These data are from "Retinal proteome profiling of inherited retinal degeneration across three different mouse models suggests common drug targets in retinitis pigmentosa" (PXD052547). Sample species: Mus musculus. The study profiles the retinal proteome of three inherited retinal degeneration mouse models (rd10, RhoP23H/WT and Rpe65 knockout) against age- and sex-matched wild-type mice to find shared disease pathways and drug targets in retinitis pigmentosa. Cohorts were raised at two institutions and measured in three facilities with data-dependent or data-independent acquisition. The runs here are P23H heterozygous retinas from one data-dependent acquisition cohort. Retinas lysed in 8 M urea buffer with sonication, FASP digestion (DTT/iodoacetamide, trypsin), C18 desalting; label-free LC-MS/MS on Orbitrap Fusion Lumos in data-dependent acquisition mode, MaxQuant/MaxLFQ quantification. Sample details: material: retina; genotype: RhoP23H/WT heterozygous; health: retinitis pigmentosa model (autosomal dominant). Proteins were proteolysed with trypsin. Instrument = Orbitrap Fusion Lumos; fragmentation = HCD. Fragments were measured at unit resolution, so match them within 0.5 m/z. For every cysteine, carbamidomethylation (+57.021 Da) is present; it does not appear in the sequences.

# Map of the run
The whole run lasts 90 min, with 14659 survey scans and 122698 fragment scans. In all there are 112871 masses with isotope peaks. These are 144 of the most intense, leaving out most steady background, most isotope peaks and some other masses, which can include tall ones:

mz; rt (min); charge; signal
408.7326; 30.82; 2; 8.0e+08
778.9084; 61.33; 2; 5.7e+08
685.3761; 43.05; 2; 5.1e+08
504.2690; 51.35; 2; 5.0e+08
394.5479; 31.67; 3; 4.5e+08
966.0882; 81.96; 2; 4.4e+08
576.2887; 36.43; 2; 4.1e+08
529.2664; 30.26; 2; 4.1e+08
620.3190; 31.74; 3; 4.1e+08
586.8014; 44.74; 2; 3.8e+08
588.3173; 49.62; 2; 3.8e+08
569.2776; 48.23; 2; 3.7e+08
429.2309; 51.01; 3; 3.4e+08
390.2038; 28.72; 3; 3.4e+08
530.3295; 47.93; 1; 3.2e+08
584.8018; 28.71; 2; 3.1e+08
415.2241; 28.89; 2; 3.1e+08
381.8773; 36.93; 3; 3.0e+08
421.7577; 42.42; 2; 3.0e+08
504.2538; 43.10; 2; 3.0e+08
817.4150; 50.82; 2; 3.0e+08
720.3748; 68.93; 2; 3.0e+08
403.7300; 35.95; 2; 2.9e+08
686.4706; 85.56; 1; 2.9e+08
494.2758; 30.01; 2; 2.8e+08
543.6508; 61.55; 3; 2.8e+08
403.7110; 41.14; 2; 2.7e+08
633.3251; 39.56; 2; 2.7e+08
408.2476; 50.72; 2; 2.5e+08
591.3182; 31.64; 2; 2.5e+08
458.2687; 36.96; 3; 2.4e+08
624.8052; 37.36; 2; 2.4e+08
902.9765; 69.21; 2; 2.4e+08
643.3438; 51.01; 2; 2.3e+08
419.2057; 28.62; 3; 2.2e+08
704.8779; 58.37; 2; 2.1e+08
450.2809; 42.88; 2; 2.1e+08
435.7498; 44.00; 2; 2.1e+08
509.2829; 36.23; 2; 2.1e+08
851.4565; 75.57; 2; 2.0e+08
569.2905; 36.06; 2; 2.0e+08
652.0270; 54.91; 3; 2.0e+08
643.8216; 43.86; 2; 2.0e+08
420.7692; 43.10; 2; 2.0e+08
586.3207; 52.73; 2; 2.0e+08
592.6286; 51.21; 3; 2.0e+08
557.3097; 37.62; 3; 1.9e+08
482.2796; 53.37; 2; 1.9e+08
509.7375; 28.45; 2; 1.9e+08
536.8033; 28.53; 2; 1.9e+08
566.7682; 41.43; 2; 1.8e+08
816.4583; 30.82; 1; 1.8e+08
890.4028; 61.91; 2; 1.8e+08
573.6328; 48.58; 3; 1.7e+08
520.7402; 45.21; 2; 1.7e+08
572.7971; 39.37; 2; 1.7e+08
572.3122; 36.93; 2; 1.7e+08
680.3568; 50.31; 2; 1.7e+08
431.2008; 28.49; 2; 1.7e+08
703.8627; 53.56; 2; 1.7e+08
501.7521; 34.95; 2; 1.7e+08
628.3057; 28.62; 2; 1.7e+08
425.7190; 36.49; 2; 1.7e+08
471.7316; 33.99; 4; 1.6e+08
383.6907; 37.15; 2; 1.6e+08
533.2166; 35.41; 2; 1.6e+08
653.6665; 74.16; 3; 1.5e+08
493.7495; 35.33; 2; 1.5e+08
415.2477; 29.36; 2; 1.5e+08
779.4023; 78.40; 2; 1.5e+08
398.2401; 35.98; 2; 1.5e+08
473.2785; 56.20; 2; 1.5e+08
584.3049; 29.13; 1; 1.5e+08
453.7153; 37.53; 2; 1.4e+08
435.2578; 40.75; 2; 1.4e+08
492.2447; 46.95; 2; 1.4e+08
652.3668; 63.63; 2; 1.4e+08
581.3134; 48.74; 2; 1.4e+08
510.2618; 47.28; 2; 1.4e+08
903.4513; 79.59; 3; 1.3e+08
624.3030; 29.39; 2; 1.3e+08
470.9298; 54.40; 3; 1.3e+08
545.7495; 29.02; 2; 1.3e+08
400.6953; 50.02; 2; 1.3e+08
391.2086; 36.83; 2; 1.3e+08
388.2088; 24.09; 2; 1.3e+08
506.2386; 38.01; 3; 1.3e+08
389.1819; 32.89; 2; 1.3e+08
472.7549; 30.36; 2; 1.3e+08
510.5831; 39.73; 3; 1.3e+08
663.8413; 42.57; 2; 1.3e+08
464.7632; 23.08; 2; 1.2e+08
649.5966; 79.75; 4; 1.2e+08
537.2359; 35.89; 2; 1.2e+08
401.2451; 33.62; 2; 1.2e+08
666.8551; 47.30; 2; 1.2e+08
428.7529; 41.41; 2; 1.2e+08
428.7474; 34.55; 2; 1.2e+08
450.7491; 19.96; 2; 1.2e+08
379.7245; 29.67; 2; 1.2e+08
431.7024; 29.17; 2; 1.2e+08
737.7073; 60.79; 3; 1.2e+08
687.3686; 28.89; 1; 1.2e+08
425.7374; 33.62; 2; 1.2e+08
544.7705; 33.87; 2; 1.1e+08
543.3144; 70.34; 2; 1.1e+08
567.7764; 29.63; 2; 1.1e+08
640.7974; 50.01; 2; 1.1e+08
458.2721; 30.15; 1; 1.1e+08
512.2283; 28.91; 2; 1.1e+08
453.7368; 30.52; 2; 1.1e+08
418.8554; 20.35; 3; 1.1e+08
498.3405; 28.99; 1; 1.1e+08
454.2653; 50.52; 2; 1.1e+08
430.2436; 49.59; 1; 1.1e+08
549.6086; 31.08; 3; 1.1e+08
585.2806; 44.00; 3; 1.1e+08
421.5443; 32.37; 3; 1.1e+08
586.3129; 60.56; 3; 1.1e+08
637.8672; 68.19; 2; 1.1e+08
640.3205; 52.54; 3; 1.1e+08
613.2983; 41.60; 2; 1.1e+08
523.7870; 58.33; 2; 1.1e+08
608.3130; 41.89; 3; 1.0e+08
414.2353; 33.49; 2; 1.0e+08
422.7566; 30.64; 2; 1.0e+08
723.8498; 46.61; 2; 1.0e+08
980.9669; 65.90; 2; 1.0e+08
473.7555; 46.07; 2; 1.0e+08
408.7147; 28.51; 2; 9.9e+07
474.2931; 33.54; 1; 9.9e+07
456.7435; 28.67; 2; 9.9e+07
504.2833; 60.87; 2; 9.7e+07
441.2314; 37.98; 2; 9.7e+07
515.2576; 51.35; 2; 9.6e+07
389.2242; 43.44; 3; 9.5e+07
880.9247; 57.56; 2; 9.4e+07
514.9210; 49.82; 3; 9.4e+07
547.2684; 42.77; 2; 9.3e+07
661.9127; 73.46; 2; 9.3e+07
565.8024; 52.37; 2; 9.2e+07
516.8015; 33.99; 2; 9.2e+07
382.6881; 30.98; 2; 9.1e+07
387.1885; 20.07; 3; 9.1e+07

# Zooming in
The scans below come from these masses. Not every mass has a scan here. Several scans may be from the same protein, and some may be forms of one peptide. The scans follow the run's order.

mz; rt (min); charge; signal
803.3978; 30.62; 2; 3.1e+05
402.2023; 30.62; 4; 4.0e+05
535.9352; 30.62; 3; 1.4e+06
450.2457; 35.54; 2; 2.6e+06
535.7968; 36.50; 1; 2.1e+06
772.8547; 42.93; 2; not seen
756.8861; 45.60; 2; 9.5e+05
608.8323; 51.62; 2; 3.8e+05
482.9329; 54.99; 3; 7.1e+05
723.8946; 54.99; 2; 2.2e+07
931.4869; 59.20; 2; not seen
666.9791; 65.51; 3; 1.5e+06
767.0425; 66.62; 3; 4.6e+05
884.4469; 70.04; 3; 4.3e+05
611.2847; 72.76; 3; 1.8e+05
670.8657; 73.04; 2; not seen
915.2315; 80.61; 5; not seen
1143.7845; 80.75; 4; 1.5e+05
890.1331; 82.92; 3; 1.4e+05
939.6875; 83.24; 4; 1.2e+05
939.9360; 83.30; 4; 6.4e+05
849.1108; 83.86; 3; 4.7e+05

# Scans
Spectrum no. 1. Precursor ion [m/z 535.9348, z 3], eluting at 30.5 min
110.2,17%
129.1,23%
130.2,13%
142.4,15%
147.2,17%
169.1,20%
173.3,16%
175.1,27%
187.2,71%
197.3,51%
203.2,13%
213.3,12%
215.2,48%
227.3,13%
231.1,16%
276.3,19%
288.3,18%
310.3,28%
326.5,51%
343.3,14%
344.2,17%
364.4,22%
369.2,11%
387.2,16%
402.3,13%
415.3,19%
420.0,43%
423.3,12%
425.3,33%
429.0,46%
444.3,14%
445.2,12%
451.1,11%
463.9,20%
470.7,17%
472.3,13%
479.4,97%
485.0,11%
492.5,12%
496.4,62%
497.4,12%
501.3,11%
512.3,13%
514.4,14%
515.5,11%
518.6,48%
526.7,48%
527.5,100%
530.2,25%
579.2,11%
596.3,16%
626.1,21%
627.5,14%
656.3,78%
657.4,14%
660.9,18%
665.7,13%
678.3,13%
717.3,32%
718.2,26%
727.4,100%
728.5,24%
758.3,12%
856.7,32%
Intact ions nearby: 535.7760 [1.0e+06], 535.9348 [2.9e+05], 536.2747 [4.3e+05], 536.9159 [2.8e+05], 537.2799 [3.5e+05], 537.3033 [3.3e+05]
Candidate sequences:
1. ATLEHAHQALEEEK	98%
Annotation: {"y9++": 527.5, "y12++": 717.3, "parent-H2O+++": 530.2, "y1-H2O": 129.1, "y2": 276.3, "b4": 415.3, "y11++": 660.9, "imm H": 110.2, "y1": 147.2, "y10++": 596.3, "y3-H2O or a4": 387.2, "b12++": 665.7, "y8++": 492.5}

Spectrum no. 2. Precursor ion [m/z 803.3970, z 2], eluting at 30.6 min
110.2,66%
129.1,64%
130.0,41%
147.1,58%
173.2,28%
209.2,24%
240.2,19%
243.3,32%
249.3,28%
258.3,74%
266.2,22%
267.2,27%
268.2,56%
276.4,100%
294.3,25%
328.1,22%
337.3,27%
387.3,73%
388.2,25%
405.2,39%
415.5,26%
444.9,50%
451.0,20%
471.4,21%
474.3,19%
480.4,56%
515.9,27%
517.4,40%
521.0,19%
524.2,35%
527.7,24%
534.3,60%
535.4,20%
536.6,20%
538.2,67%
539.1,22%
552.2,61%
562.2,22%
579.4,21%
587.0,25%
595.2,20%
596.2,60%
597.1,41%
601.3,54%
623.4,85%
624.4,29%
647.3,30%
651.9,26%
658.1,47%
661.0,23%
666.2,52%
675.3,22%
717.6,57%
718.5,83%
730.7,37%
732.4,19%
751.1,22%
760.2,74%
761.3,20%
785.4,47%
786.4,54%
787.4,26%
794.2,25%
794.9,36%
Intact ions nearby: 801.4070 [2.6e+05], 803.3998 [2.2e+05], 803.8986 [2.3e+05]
Same neutral mass as scan 1, at another charge and at about the same time. The peaks in common include that scan's y1, y2, y11++ and y12++.
Candidate sequences:
1. ATLEHAHQALEEEK	99%
Annotation: {"y2": 276.4, "b6": 623.4, "y6": 718.5, "a3": 258.3, "b7": 760.2, "imm H": 110.2, "y1-H2O": 129.1, "b5": 552.2, "y4": 534.3, "y1": 147.1, "y12++": 717.6, "b3-H2O": 268.2, "y3": 405.2, "y5": 647.3, "b6 13C": 624.4, "b2": 173.2, "y11++": 661.0, "y4 13C": 535.4, "b7 13C": 761.3}

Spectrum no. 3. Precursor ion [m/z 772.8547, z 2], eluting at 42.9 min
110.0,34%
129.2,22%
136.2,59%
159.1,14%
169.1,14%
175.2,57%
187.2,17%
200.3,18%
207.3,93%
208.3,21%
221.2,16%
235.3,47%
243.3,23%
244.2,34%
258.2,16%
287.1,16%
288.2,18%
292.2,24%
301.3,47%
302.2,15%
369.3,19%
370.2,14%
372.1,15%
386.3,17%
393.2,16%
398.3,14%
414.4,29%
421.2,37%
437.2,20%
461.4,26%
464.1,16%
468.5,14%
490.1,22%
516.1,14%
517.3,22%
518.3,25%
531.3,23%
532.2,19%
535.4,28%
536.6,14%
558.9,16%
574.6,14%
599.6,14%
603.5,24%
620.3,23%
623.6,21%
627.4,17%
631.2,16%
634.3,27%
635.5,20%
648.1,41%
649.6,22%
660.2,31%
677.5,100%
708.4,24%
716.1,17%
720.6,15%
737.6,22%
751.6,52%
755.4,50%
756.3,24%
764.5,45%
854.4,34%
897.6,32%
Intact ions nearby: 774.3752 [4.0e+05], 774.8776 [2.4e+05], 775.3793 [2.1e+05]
Candidate sequences:
1. AYGENIGYSEK[Carbamyl]DR	85%
Annotation: {"y5": 677.5, "a2": 207.3, "imm Y": 136.2, "y1": 175.2, "b2": 235.3, "b4 or y6++": 421.2, "y7": 897.6, "b5": 535.4, "y3": 461.4, "b5-NH3": 518.3, "b3": 292.2, "y12++": 737.6, "b5-H2O": 517.3, "y10++": 627.4, "a4": 393.2}

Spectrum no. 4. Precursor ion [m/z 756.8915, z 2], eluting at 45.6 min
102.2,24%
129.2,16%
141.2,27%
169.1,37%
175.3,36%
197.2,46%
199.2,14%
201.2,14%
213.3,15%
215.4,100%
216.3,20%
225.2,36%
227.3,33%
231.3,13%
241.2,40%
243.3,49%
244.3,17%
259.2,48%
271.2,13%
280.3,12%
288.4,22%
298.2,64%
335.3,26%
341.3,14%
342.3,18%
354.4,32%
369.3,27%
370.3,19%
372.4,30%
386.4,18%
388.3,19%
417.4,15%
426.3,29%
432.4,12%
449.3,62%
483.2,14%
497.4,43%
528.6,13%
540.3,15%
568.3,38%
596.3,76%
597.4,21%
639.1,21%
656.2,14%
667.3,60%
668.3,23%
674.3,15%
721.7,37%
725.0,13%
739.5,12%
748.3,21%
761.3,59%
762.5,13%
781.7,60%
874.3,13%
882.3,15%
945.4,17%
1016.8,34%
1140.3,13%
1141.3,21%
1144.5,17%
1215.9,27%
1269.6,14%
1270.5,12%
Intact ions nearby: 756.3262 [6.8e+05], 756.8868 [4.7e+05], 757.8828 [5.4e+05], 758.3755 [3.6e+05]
Candidate sequences:
1. APEAQAAISQEELR	99%
Annotation: {"b3": 298.2, "y6": 761.3, "b5": 497.4, "b6": 568.3, "y13++": 721.7, "b2": 169.1, "y1": 175.3, "y9": 1016.8, "y11": 1215.9, "a2": 141.2, "b4": 369.3, "y2": 288.4, "y8": 945.4, "y10": 1144.5, "y5": 674.3, "y3": 417.4, "a6": 540.3, "a4": 341.3, "y7": 874.3, "y2-NH3": 271.2, "y6 13C": 762.5, "b3-H2O": 280.3}

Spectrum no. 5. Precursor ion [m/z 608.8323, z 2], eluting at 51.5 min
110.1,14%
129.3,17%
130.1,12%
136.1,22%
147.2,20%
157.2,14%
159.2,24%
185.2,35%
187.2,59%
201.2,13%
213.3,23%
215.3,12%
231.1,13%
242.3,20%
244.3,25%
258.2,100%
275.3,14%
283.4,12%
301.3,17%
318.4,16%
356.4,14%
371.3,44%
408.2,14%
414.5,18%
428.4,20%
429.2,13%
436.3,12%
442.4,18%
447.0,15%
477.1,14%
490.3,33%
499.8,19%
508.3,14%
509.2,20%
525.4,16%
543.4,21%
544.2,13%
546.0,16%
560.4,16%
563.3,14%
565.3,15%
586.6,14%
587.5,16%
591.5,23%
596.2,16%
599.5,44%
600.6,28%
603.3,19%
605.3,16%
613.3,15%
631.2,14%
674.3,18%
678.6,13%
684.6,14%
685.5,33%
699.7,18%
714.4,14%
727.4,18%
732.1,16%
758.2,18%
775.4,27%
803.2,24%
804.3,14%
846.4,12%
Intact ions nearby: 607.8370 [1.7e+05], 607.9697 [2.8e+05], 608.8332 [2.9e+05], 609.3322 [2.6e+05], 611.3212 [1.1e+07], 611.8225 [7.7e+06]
Candidate sequences:
1. DAALATALGDK[Carbamyl]K	85%
Annotation: {"b3": 258.2, "b2": 187.2, "parent-H2O++": 599.5, "b4": 371.3, "y4": 490.3, "y7": 775.4, "y1": 147.2, "y5": 603.3, "y6": 674.3, "b8": 727.4, "y2": 318.4, "y8": 846.4}

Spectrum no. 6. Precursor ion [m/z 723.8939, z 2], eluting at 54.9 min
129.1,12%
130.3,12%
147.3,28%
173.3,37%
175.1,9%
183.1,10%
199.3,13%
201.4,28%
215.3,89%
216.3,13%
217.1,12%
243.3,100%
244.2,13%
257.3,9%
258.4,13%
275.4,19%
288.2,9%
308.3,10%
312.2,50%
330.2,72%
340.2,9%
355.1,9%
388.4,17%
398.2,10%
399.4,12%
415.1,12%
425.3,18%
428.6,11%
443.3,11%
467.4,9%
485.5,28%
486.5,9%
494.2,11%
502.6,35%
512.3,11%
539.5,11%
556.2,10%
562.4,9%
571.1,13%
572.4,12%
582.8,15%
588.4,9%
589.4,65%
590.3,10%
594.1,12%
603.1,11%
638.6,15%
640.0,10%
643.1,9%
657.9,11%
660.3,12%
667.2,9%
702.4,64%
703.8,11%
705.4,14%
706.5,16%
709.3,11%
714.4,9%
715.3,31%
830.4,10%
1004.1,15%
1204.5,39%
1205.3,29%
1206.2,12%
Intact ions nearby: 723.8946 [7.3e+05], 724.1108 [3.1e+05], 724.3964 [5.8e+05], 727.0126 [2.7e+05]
Candidate sequences:
1. IESLSSQLSNLQK	99%
Annotation: {"b2": 243.3, "a2": 215.3, "b3": 330.2, "y5": 589.4, "y6": 702.4, "b3-H2O": 312.2, "y11": 1204.5, "y4": 502.6, "parent-H2O++": 715.3, "y11 13C": 1205.3, "y1": 147.3, "y2": 275.4, "b4-H2O": 425.3, "y3": 388.4, "y1-H2O": 129.1, "y5-NH3": 572.4, "b5-H2O": 512.3, "b4": 443.3, "y11++": 603.1, "y5 13C": 590.3, "y7": 830.4, "y2-H2O": 257.3}

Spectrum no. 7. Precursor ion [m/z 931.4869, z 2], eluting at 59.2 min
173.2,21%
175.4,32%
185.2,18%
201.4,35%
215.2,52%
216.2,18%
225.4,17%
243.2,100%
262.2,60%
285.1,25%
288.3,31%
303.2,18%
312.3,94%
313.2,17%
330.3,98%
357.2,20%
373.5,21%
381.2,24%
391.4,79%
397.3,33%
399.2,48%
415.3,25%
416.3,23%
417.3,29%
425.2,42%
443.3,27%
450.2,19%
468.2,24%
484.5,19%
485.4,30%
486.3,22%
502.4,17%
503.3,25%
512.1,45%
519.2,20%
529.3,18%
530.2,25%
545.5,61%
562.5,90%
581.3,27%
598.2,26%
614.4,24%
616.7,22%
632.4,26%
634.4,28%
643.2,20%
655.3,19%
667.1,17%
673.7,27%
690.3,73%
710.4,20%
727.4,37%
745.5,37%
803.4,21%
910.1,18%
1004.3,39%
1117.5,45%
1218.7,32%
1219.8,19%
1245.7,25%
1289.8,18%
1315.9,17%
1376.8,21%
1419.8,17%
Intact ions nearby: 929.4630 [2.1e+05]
Against scan 6, the neutral mass is about 415.19 Da heavier. Shared peaks include scan 6's b2, b3 and b4. Moved by the same mass: scan 6's y1 to 562.5 (y4 here), y2 to 690.3 (y5 here), y3 to 803.4 (y6 here), y5 to 1004.3 (y8 here), y6 to 1117.5 (y9 here).
Candidate sequences:
1. IESLSSQLSNLQK[Carbamyl]ESR	90%
Annotation: {"b2": 243.2, "b3": 330.3, "b3-H2O": 312.3, "y4": 562.5, "y3": 391.4, "y5": 690.3, "y2": 262.2, "a2": 215.2, "y9": 1117.5, "b4-H2O": 425.2, "y8": 1004.3, "b7-H2O": 727.4, "b7": 745.5, "y1": 175.4, "b4": 443.3, "y10": 1245.7, "a4": 415.3, "b5": 530.2, "y6": 803.4, "y12++": 710.4, "y12": 1419.8, "b2-H2O": 225.4, "a5": 502.4, "y11++": 667.1}

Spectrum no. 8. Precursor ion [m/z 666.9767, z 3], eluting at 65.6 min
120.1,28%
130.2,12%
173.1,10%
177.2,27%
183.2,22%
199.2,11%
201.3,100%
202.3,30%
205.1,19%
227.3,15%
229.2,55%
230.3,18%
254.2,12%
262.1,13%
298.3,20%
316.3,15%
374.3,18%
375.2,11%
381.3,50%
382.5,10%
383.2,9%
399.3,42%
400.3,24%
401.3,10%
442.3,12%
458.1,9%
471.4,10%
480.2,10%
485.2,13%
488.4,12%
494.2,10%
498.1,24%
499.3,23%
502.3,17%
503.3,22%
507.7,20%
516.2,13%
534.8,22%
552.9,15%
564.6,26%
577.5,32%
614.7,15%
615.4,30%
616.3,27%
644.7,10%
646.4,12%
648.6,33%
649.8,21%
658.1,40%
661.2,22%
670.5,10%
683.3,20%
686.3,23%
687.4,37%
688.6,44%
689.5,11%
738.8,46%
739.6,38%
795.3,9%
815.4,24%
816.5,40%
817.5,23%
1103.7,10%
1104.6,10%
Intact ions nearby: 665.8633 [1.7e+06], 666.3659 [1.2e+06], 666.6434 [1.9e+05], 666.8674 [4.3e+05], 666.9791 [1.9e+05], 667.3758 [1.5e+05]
Candidate sequences:
1. GFGFITFTNPEHASDAMR isolated at M+1	35%
Annotation: {"y13++": 738.8, "y12++": 688.6, "imm F": 120.1, "a2": 177.2, "y10++": 564.6, "y9++": 507.7, "b2": 205.1, "y11++": 614.7, "b3": 262.1, "y14++": 795.3}

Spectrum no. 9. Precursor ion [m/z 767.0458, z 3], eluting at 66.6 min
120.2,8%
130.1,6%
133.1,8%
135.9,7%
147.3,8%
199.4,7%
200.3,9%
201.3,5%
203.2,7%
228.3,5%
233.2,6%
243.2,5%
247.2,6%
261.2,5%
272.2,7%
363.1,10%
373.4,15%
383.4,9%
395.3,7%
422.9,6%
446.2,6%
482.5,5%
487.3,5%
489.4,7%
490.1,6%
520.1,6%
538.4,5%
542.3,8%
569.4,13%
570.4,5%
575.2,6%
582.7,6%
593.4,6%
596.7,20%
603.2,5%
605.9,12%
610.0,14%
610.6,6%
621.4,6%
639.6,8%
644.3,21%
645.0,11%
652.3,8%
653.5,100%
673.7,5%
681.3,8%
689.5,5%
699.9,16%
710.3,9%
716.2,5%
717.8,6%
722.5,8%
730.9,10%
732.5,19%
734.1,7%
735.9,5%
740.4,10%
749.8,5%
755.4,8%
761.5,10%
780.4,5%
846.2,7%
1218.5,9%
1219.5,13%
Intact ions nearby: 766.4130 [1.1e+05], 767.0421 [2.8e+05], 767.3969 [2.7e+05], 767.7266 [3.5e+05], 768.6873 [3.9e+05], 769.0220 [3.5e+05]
Candidate sequences:
1. SDCTEFVNQPYLLYSVHVK	99%
Annotation: {"y6": 732.5, "y17+++": 699.9, "y10++": 610.0, "y5": 569.4, "b3": 363.1, "y12++": 730.9, "b6": 740.4, "parent-H2O+++": 761.5, "y3": 383.4, "y10": 1218.5, "imm F": 120.2, "b2": 203.2, "y1-NH3": 130.1, "b5": 593.4, "b4-H2O": 446.2, "b5-H2O": 575.2, "y5 13C": 570.4, "y13++": 780.4, "y2-H2O": 228.3, "y4": 482.5}

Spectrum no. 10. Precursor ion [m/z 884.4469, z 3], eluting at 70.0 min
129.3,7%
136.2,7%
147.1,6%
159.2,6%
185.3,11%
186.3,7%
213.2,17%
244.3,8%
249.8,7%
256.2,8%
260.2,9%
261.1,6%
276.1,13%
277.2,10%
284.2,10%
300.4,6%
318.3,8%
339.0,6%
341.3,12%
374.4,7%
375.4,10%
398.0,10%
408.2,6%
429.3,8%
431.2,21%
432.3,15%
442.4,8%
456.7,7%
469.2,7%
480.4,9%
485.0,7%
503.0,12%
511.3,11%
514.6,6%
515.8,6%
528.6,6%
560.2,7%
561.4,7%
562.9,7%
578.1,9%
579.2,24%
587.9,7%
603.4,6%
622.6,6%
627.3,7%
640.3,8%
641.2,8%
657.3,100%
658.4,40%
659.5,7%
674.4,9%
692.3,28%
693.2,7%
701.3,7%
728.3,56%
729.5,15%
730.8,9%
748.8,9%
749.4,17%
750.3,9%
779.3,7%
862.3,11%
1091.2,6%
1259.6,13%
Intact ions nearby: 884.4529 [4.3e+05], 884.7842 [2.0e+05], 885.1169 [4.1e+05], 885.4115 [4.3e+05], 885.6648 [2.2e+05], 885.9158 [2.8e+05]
Candidate sequences:
1. HNVEVLGILSDDVETDSVAPGENLK isolated at M+1	90%
Annotation: {"y6": 657.3, "y7": 728.3, "y6 13C": 658.4, "b6": 692.3, "b5": 579.2, "b7": 749.4, "y7 13C": 729.5, "y12": 1259.6, "b8": 862.3, "b7++": 375.4, "y2": 260.2, "b7 13C": 750.3, "b6-H2O": 674.4, "y6-NH3": 640.3, "y5": 560.2, "b6 13C": 693.2, "y1": 147.1}

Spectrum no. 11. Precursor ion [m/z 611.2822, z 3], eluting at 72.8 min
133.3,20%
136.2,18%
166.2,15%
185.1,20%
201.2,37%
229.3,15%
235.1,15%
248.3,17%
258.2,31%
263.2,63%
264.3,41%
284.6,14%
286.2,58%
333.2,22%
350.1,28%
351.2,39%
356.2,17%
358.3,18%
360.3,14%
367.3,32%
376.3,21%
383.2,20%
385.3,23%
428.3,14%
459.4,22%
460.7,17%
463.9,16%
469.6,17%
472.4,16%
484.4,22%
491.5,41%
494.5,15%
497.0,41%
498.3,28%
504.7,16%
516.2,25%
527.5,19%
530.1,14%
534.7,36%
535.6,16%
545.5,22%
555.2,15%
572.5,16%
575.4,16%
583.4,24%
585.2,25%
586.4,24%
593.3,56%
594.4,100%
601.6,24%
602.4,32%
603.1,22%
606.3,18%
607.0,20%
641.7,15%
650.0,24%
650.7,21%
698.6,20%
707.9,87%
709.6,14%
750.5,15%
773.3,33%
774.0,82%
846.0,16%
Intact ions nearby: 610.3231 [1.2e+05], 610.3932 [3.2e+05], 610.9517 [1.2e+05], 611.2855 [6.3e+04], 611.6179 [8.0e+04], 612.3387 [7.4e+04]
Candidate sequences:
1. DGIMDSCAPWLLGMHK isolated at M+1	99%
Annotation: {"y12++": 707.9, "b3": 286.2, "y8++": 491.5, "y13++": 773.3, "a3": 258.2, "y5": 585.2, "y10++": 607.0, "y4 or y12+++": 472.4}

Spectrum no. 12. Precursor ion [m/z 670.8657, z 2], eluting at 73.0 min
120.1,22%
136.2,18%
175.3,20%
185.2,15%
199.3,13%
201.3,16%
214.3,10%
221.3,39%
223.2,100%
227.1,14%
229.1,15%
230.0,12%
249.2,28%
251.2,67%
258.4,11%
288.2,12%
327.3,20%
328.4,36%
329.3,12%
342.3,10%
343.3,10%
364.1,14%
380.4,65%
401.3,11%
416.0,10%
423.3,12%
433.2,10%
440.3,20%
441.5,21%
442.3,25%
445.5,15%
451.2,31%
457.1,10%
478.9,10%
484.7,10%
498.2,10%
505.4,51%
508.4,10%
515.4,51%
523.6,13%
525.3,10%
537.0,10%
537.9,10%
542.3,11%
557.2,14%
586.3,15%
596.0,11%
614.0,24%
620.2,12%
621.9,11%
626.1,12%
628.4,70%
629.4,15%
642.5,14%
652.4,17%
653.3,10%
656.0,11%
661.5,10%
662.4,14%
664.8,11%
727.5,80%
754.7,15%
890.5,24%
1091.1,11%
Candidate sequences:
1. SYEAYVLNIIR	99%
Annotation: {"a2": 223.2, "y6": 727.5, "y5": 628.4, "b2": 251.2, "b3": 380.4, "y4": 515.4, "b4": 451.2, "y7": 890.5, "y1": 175.3, "imm Y": 136.2, "y5 13C": 629.4, "a4": 423.3, "y2": 288.2, "y3": 401.3, "b4-H2O": 433.2}

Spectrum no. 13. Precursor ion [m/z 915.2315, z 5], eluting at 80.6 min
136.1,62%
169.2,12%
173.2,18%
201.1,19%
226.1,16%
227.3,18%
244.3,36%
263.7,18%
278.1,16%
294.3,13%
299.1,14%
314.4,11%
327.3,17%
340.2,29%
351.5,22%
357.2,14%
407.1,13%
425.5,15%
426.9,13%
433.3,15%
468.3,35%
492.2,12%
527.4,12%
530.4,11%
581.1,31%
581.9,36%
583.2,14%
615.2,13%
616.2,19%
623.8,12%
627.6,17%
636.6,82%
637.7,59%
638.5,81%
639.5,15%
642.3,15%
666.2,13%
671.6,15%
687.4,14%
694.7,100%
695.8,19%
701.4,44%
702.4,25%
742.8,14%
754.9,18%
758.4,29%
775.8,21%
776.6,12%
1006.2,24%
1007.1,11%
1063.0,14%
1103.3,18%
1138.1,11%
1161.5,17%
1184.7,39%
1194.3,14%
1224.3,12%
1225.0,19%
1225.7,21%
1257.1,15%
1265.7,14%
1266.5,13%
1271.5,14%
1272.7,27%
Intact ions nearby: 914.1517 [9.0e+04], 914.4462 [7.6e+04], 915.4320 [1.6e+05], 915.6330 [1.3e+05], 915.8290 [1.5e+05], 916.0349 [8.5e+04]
Candidate sequences:
1. RHPYFYAPELLYYAEQYNEILTQCCAEADKESCLTPK isolated at M+1	75%
2. RHPYFYAPELLYYAEQYN[Deamidated]EILTQCCAEADKESCLTPK	5%
Annotation under the best match: {"b11++": 694.7, "imm Y": 136.1, "b5": 701.4, "y2": 244.3, "b7++": 468.3, "b9++": 581.1, "b5 13C": 702.4, "y17++": 1006.2, "b5++": 351.5, "b12++": 775.8, "b19++": 1225.0, "b17++": 1103.3, "y3++": 173.2, "y13++": 754.9, "b9": 1161.5, "y3-H2O": 327.3, "y2-H2O": 226.1, "y21++": 1265.7, "y6-H2O": 687.4, "b2": 294.3}

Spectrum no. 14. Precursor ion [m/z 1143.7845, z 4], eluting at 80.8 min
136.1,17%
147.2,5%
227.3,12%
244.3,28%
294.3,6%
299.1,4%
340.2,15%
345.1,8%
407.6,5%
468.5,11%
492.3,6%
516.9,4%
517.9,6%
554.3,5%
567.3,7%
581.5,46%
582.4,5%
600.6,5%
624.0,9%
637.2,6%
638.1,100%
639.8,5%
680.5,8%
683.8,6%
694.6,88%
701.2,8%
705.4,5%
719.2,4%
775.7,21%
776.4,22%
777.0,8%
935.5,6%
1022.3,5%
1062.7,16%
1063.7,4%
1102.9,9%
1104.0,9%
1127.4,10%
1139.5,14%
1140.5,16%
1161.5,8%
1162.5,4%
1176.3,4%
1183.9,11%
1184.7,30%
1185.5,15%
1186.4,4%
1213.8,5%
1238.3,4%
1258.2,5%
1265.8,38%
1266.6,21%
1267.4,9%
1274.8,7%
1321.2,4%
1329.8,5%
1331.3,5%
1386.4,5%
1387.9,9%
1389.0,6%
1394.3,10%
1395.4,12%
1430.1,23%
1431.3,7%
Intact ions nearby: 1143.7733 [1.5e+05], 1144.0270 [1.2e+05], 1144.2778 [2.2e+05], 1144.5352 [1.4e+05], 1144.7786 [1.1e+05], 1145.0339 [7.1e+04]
Candidate sequences:
1. RHPYFYAPELLYYAEQYNEILTQCCAEADKESCLTPK isolated at M+1	40%
2. RHPYFYAPELLYYAEQYN[Deamidated]EILTQCCAEADKESCLTPK	15%
3. RHPYFYAPELLYYAEQYNEILTQ[Deamidated]CCAEADKESCLTPK	15%
4. RHPYFYAPELLYYAEQ[Deamidated]YNEILTQCCAEADKESCLTPK	10%
Annotation under the best match: {"b10++": 638.1, "b11++": 694.6, "b9++": 581.5, "y21++": 1265.8, "y2": 244.3, "b12++": 775.7, "imm Y": 136.1, "y18++": 1062.7, "y20++": 1183.9, "b7++": 468.5, "y23++": 1394.3, "y19++": 1127.4, "b17++": 1102.9, "b11 or b22++": 1387.9, "b9": 1161.5, "y3": 345.1, "b5": 701.2, "b10": 1274.8, "b7": 935.5, "b2": 294.3, "y22++": 1329.8, "b4": 554.3, "y1": 147.2, "y6": 705.4, "b8++": 516.9, "b9 13C": 1162.5}

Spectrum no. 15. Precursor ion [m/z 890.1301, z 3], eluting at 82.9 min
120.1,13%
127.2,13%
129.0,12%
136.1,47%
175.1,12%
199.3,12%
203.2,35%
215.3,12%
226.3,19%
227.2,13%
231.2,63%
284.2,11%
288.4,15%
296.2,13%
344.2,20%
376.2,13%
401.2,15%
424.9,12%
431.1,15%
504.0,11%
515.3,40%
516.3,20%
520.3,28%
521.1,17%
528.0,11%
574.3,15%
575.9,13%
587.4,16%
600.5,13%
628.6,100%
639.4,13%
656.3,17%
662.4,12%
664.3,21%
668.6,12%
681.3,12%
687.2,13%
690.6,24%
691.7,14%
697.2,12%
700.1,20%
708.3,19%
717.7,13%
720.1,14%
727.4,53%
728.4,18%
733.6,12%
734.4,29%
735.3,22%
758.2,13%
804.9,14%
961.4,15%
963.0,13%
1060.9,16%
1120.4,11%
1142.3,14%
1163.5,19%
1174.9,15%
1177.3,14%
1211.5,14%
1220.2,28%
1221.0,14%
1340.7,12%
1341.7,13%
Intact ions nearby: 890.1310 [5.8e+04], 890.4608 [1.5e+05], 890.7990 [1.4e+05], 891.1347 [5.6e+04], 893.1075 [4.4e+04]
Candidate sequences: none found

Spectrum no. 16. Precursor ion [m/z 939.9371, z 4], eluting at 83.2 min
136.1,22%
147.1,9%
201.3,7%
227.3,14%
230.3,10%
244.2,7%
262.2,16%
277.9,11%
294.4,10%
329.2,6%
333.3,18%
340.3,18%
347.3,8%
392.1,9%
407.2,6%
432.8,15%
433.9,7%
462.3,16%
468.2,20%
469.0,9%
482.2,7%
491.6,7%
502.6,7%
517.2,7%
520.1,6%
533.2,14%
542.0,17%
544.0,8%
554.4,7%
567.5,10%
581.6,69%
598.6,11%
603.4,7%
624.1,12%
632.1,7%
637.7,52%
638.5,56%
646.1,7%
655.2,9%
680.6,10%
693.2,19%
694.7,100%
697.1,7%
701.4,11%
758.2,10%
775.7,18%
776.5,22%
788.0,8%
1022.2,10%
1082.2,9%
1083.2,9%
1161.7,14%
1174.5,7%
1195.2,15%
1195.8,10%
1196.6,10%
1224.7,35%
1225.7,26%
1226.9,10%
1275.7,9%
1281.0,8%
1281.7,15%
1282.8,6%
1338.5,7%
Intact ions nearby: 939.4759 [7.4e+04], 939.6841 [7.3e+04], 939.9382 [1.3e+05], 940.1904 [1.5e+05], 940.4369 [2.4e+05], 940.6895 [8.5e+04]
Candidate sequences:
1. RHPYFYAPELLYYAEQYNEILTQCCAEADK isolated at M+1	75%
2. RHPYFYAPELLYYAEQYNEILTQ[Deamidated]CCAEADK	10%
Annotation under the best match: {"b11++": 694.7, "b9++": 581.6, "b10++": 637.7, "b19++": 1224.7, "imm Y": 136.1, "b7++": 468.2, "y6": 693.2, "y3": 333.3, "y9++": 542.0, "y4": 462.3, "y2": 262.2, "b6++": 432.8, "y5": 533.2, "b9": 1161.7, "b4++": 277.9, "y10++": 598.6, "b5": 701.4, "y10": 1195.8, "b2": 294.4, "y1": 147.1, "y6++": 347.3, "b20++": 1281.0, "b4": 554.4, "y2-H2O": 244.2, "y8++": 491.6, "b8++": 517.2}

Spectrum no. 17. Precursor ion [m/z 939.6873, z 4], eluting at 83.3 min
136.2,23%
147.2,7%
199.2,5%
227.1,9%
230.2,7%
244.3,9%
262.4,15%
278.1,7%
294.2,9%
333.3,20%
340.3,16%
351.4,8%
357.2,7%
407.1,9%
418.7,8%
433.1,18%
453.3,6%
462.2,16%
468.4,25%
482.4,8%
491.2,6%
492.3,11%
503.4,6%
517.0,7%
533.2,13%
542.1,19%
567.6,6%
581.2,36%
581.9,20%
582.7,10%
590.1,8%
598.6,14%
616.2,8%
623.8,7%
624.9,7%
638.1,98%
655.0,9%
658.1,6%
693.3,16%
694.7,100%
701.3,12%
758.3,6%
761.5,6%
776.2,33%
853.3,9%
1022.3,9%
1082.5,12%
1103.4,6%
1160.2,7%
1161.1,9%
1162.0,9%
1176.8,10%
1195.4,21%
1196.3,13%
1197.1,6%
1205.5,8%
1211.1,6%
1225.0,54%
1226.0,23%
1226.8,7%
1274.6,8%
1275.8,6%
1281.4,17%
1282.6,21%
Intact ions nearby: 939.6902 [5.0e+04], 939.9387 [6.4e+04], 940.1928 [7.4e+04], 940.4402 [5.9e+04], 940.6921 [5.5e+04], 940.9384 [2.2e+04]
Candidate sequences:
1. RHPYFYAPELLYYAEQYNEILTQCCAEADK	99%
Annotation: {"b11++": 694.7, "b10++": 638.1, "b19++": 1225.0, "b9++": 581.2, "b12++ or y13++": 776.2, "b7++": 468.4, "imm Y": 136.2, "y10": 1195.4, "y3": 333.3, "b6++": 433.1, "b20++": 1281.4, "y6": 693.3, "y4": 462.2, "y10++": 598.6, "y5": 533.2, "y10 13C": 1196.3, "b5": 701.3, "y9": 1082.5, "y17++ or b24+++": 1022.3, "y7": 853.3, "b2": 294.2, "y11++": 655.0, "b10": 1274.6, "b5++": 351.4, "b8++": 517.0, "y1": 147.2, "b18++": 1160.2, "y8++": 491.2, "b10 13C": 1275.8}

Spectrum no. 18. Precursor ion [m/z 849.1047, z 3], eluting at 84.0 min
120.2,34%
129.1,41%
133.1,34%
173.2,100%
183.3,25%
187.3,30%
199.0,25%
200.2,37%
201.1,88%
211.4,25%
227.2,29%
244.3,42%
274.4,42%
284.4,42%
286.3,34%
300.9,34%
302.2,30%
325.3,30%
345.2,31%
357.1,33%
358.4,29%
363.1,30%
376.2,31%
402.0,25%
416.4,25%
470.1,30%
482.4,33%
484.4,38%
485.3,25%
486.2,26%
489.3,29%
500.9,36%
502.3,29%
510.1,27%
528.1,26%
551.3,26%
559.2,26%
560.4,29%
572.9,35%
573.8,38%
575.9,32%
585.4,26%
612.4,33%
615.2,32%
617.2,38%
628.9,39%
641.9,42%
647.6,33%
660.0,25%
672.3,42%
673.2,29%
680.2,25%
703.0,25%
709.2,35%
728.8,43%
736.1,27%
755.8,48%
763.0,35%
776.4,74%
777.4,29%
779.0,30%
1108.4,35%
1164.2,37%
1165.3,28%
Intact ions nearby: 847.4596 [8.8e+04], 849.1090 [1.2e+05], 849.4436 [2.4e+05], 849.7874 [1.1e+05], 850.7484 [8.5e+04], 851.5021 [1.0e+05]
Candidate sequences:
1. SLEGDLEDLKDQIAQLEASLSAAK isolated at M+1	65%
2. SLEGDLEDLKDQIAQ[Deamidated]LEASLSAAK	25%
Annotation under the best match: {"a2": 173.2, "b2": 201.1, "y8": 776.4, "b13++": 728.8, "b12++": 672.3, "y1-H2O": 129.1, "b22++": 1164.2, "y2-H2O": 200.2, "y21++": 1108.4, "b6": 615.2, "y4": 376.2, "b5": 502.3, "y8 13C": 777.4, "y5": 489.3, "y6-NH3": 559.2}

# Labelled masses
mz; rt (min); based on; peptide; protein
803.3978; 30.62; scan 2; ATLEHAHQALEEEK; Gucy1a1
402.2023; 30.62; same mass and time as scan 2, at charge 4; ATLEHAHQALEEEK; Gucy1a1
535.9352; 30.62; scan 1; ATLEHAHQALEEEK; Gucy1a1
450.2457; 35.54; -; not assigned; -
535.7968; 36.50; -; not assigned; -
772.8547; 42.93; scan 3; AYGENIGYSEK[Carbamyl]DR; Atp1b1
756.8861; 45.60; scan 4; APEAQAAISQEELR; Vsx2
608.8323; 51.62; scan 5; DAALATALGDK[Carbamyl]K; Lmnb1
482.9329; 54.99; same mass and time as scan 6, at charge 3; IESLSSQLSNLQK; Lmnb1
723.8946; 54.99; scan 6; IESLSSQLSNLQK; Lmnb1
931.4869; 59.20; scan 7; IESLSSQLSNLQK[Carbamyl]ESR; Lmnb1
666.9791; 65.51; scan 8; GFGFITFTNPEHASDAMR isolated at M+1 (only a guess); Rbm3, if the peptide is right
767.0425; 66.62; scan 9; SDCTEFVNQPYLLYSVHVK; Gucy1a1
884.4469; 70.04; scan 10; HNVEVLGILSDDVETDSVAPGENLK isolated at M+1; Gspt1
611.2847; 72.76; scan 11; DGIMDSCAPWLLGMHK isolated at M+1; Vsx2
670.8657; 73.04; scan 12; SYEAYVLNIIR; Atp1b1
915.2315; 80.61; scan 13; RHPYFYAPELLYYAEQYNEILTQCCAEADKESCLTPK isolated at M+1 (uncertain); Alb, if the peptide is right
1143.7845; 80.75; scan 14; RHPYFYAPELLYYAEQYNEILTQCCAEADKESCLTPK isolated at M+1 (only a guess); Alb, if the peptide is right
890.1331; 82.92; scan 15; not assigned; -
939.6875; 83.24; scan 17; RHPYFYAPELLYYAEQYNEILTQCCAEADK; Alb
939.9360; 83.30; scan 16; RHPYFYAPELLYYAEQYNEILTQCCAEADK isolated at M+1 (uncertain); Alb
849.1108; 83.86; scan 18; SLEGDLEDLKDQIAQLEASLSAAK isolated at M+1 (modification uncertain); Lmnb1

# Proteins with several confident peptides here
- Scans 1, 2 and 9: 2 peptides of Guanylate cyclase soluble subunit alpha-1 (Gucy1a1, Q9ERL9). These scans cover residues 242-260 and 434-447 of its 691 residues.
- Scans 3 and 12: 2 peptides of Sodium/potassium-transporting ATPase subunit beta-1 (Atp1b1, P14094). These scans cover residues 97-107 and 279-291 of its 304 residues.
- Scans 4 and 11: 2 peptides of Visual system homeobox 2 (Vsx2, Q61412). These scans cover residues 242-257 and 289-302 of its 361 residues.
- Scans 5, 6, 7 and 18: 4 peptides of Lamin-B1 (Lmnb1, P14733). These scans cover residues 147-182 and 301-316 of its 588 residues.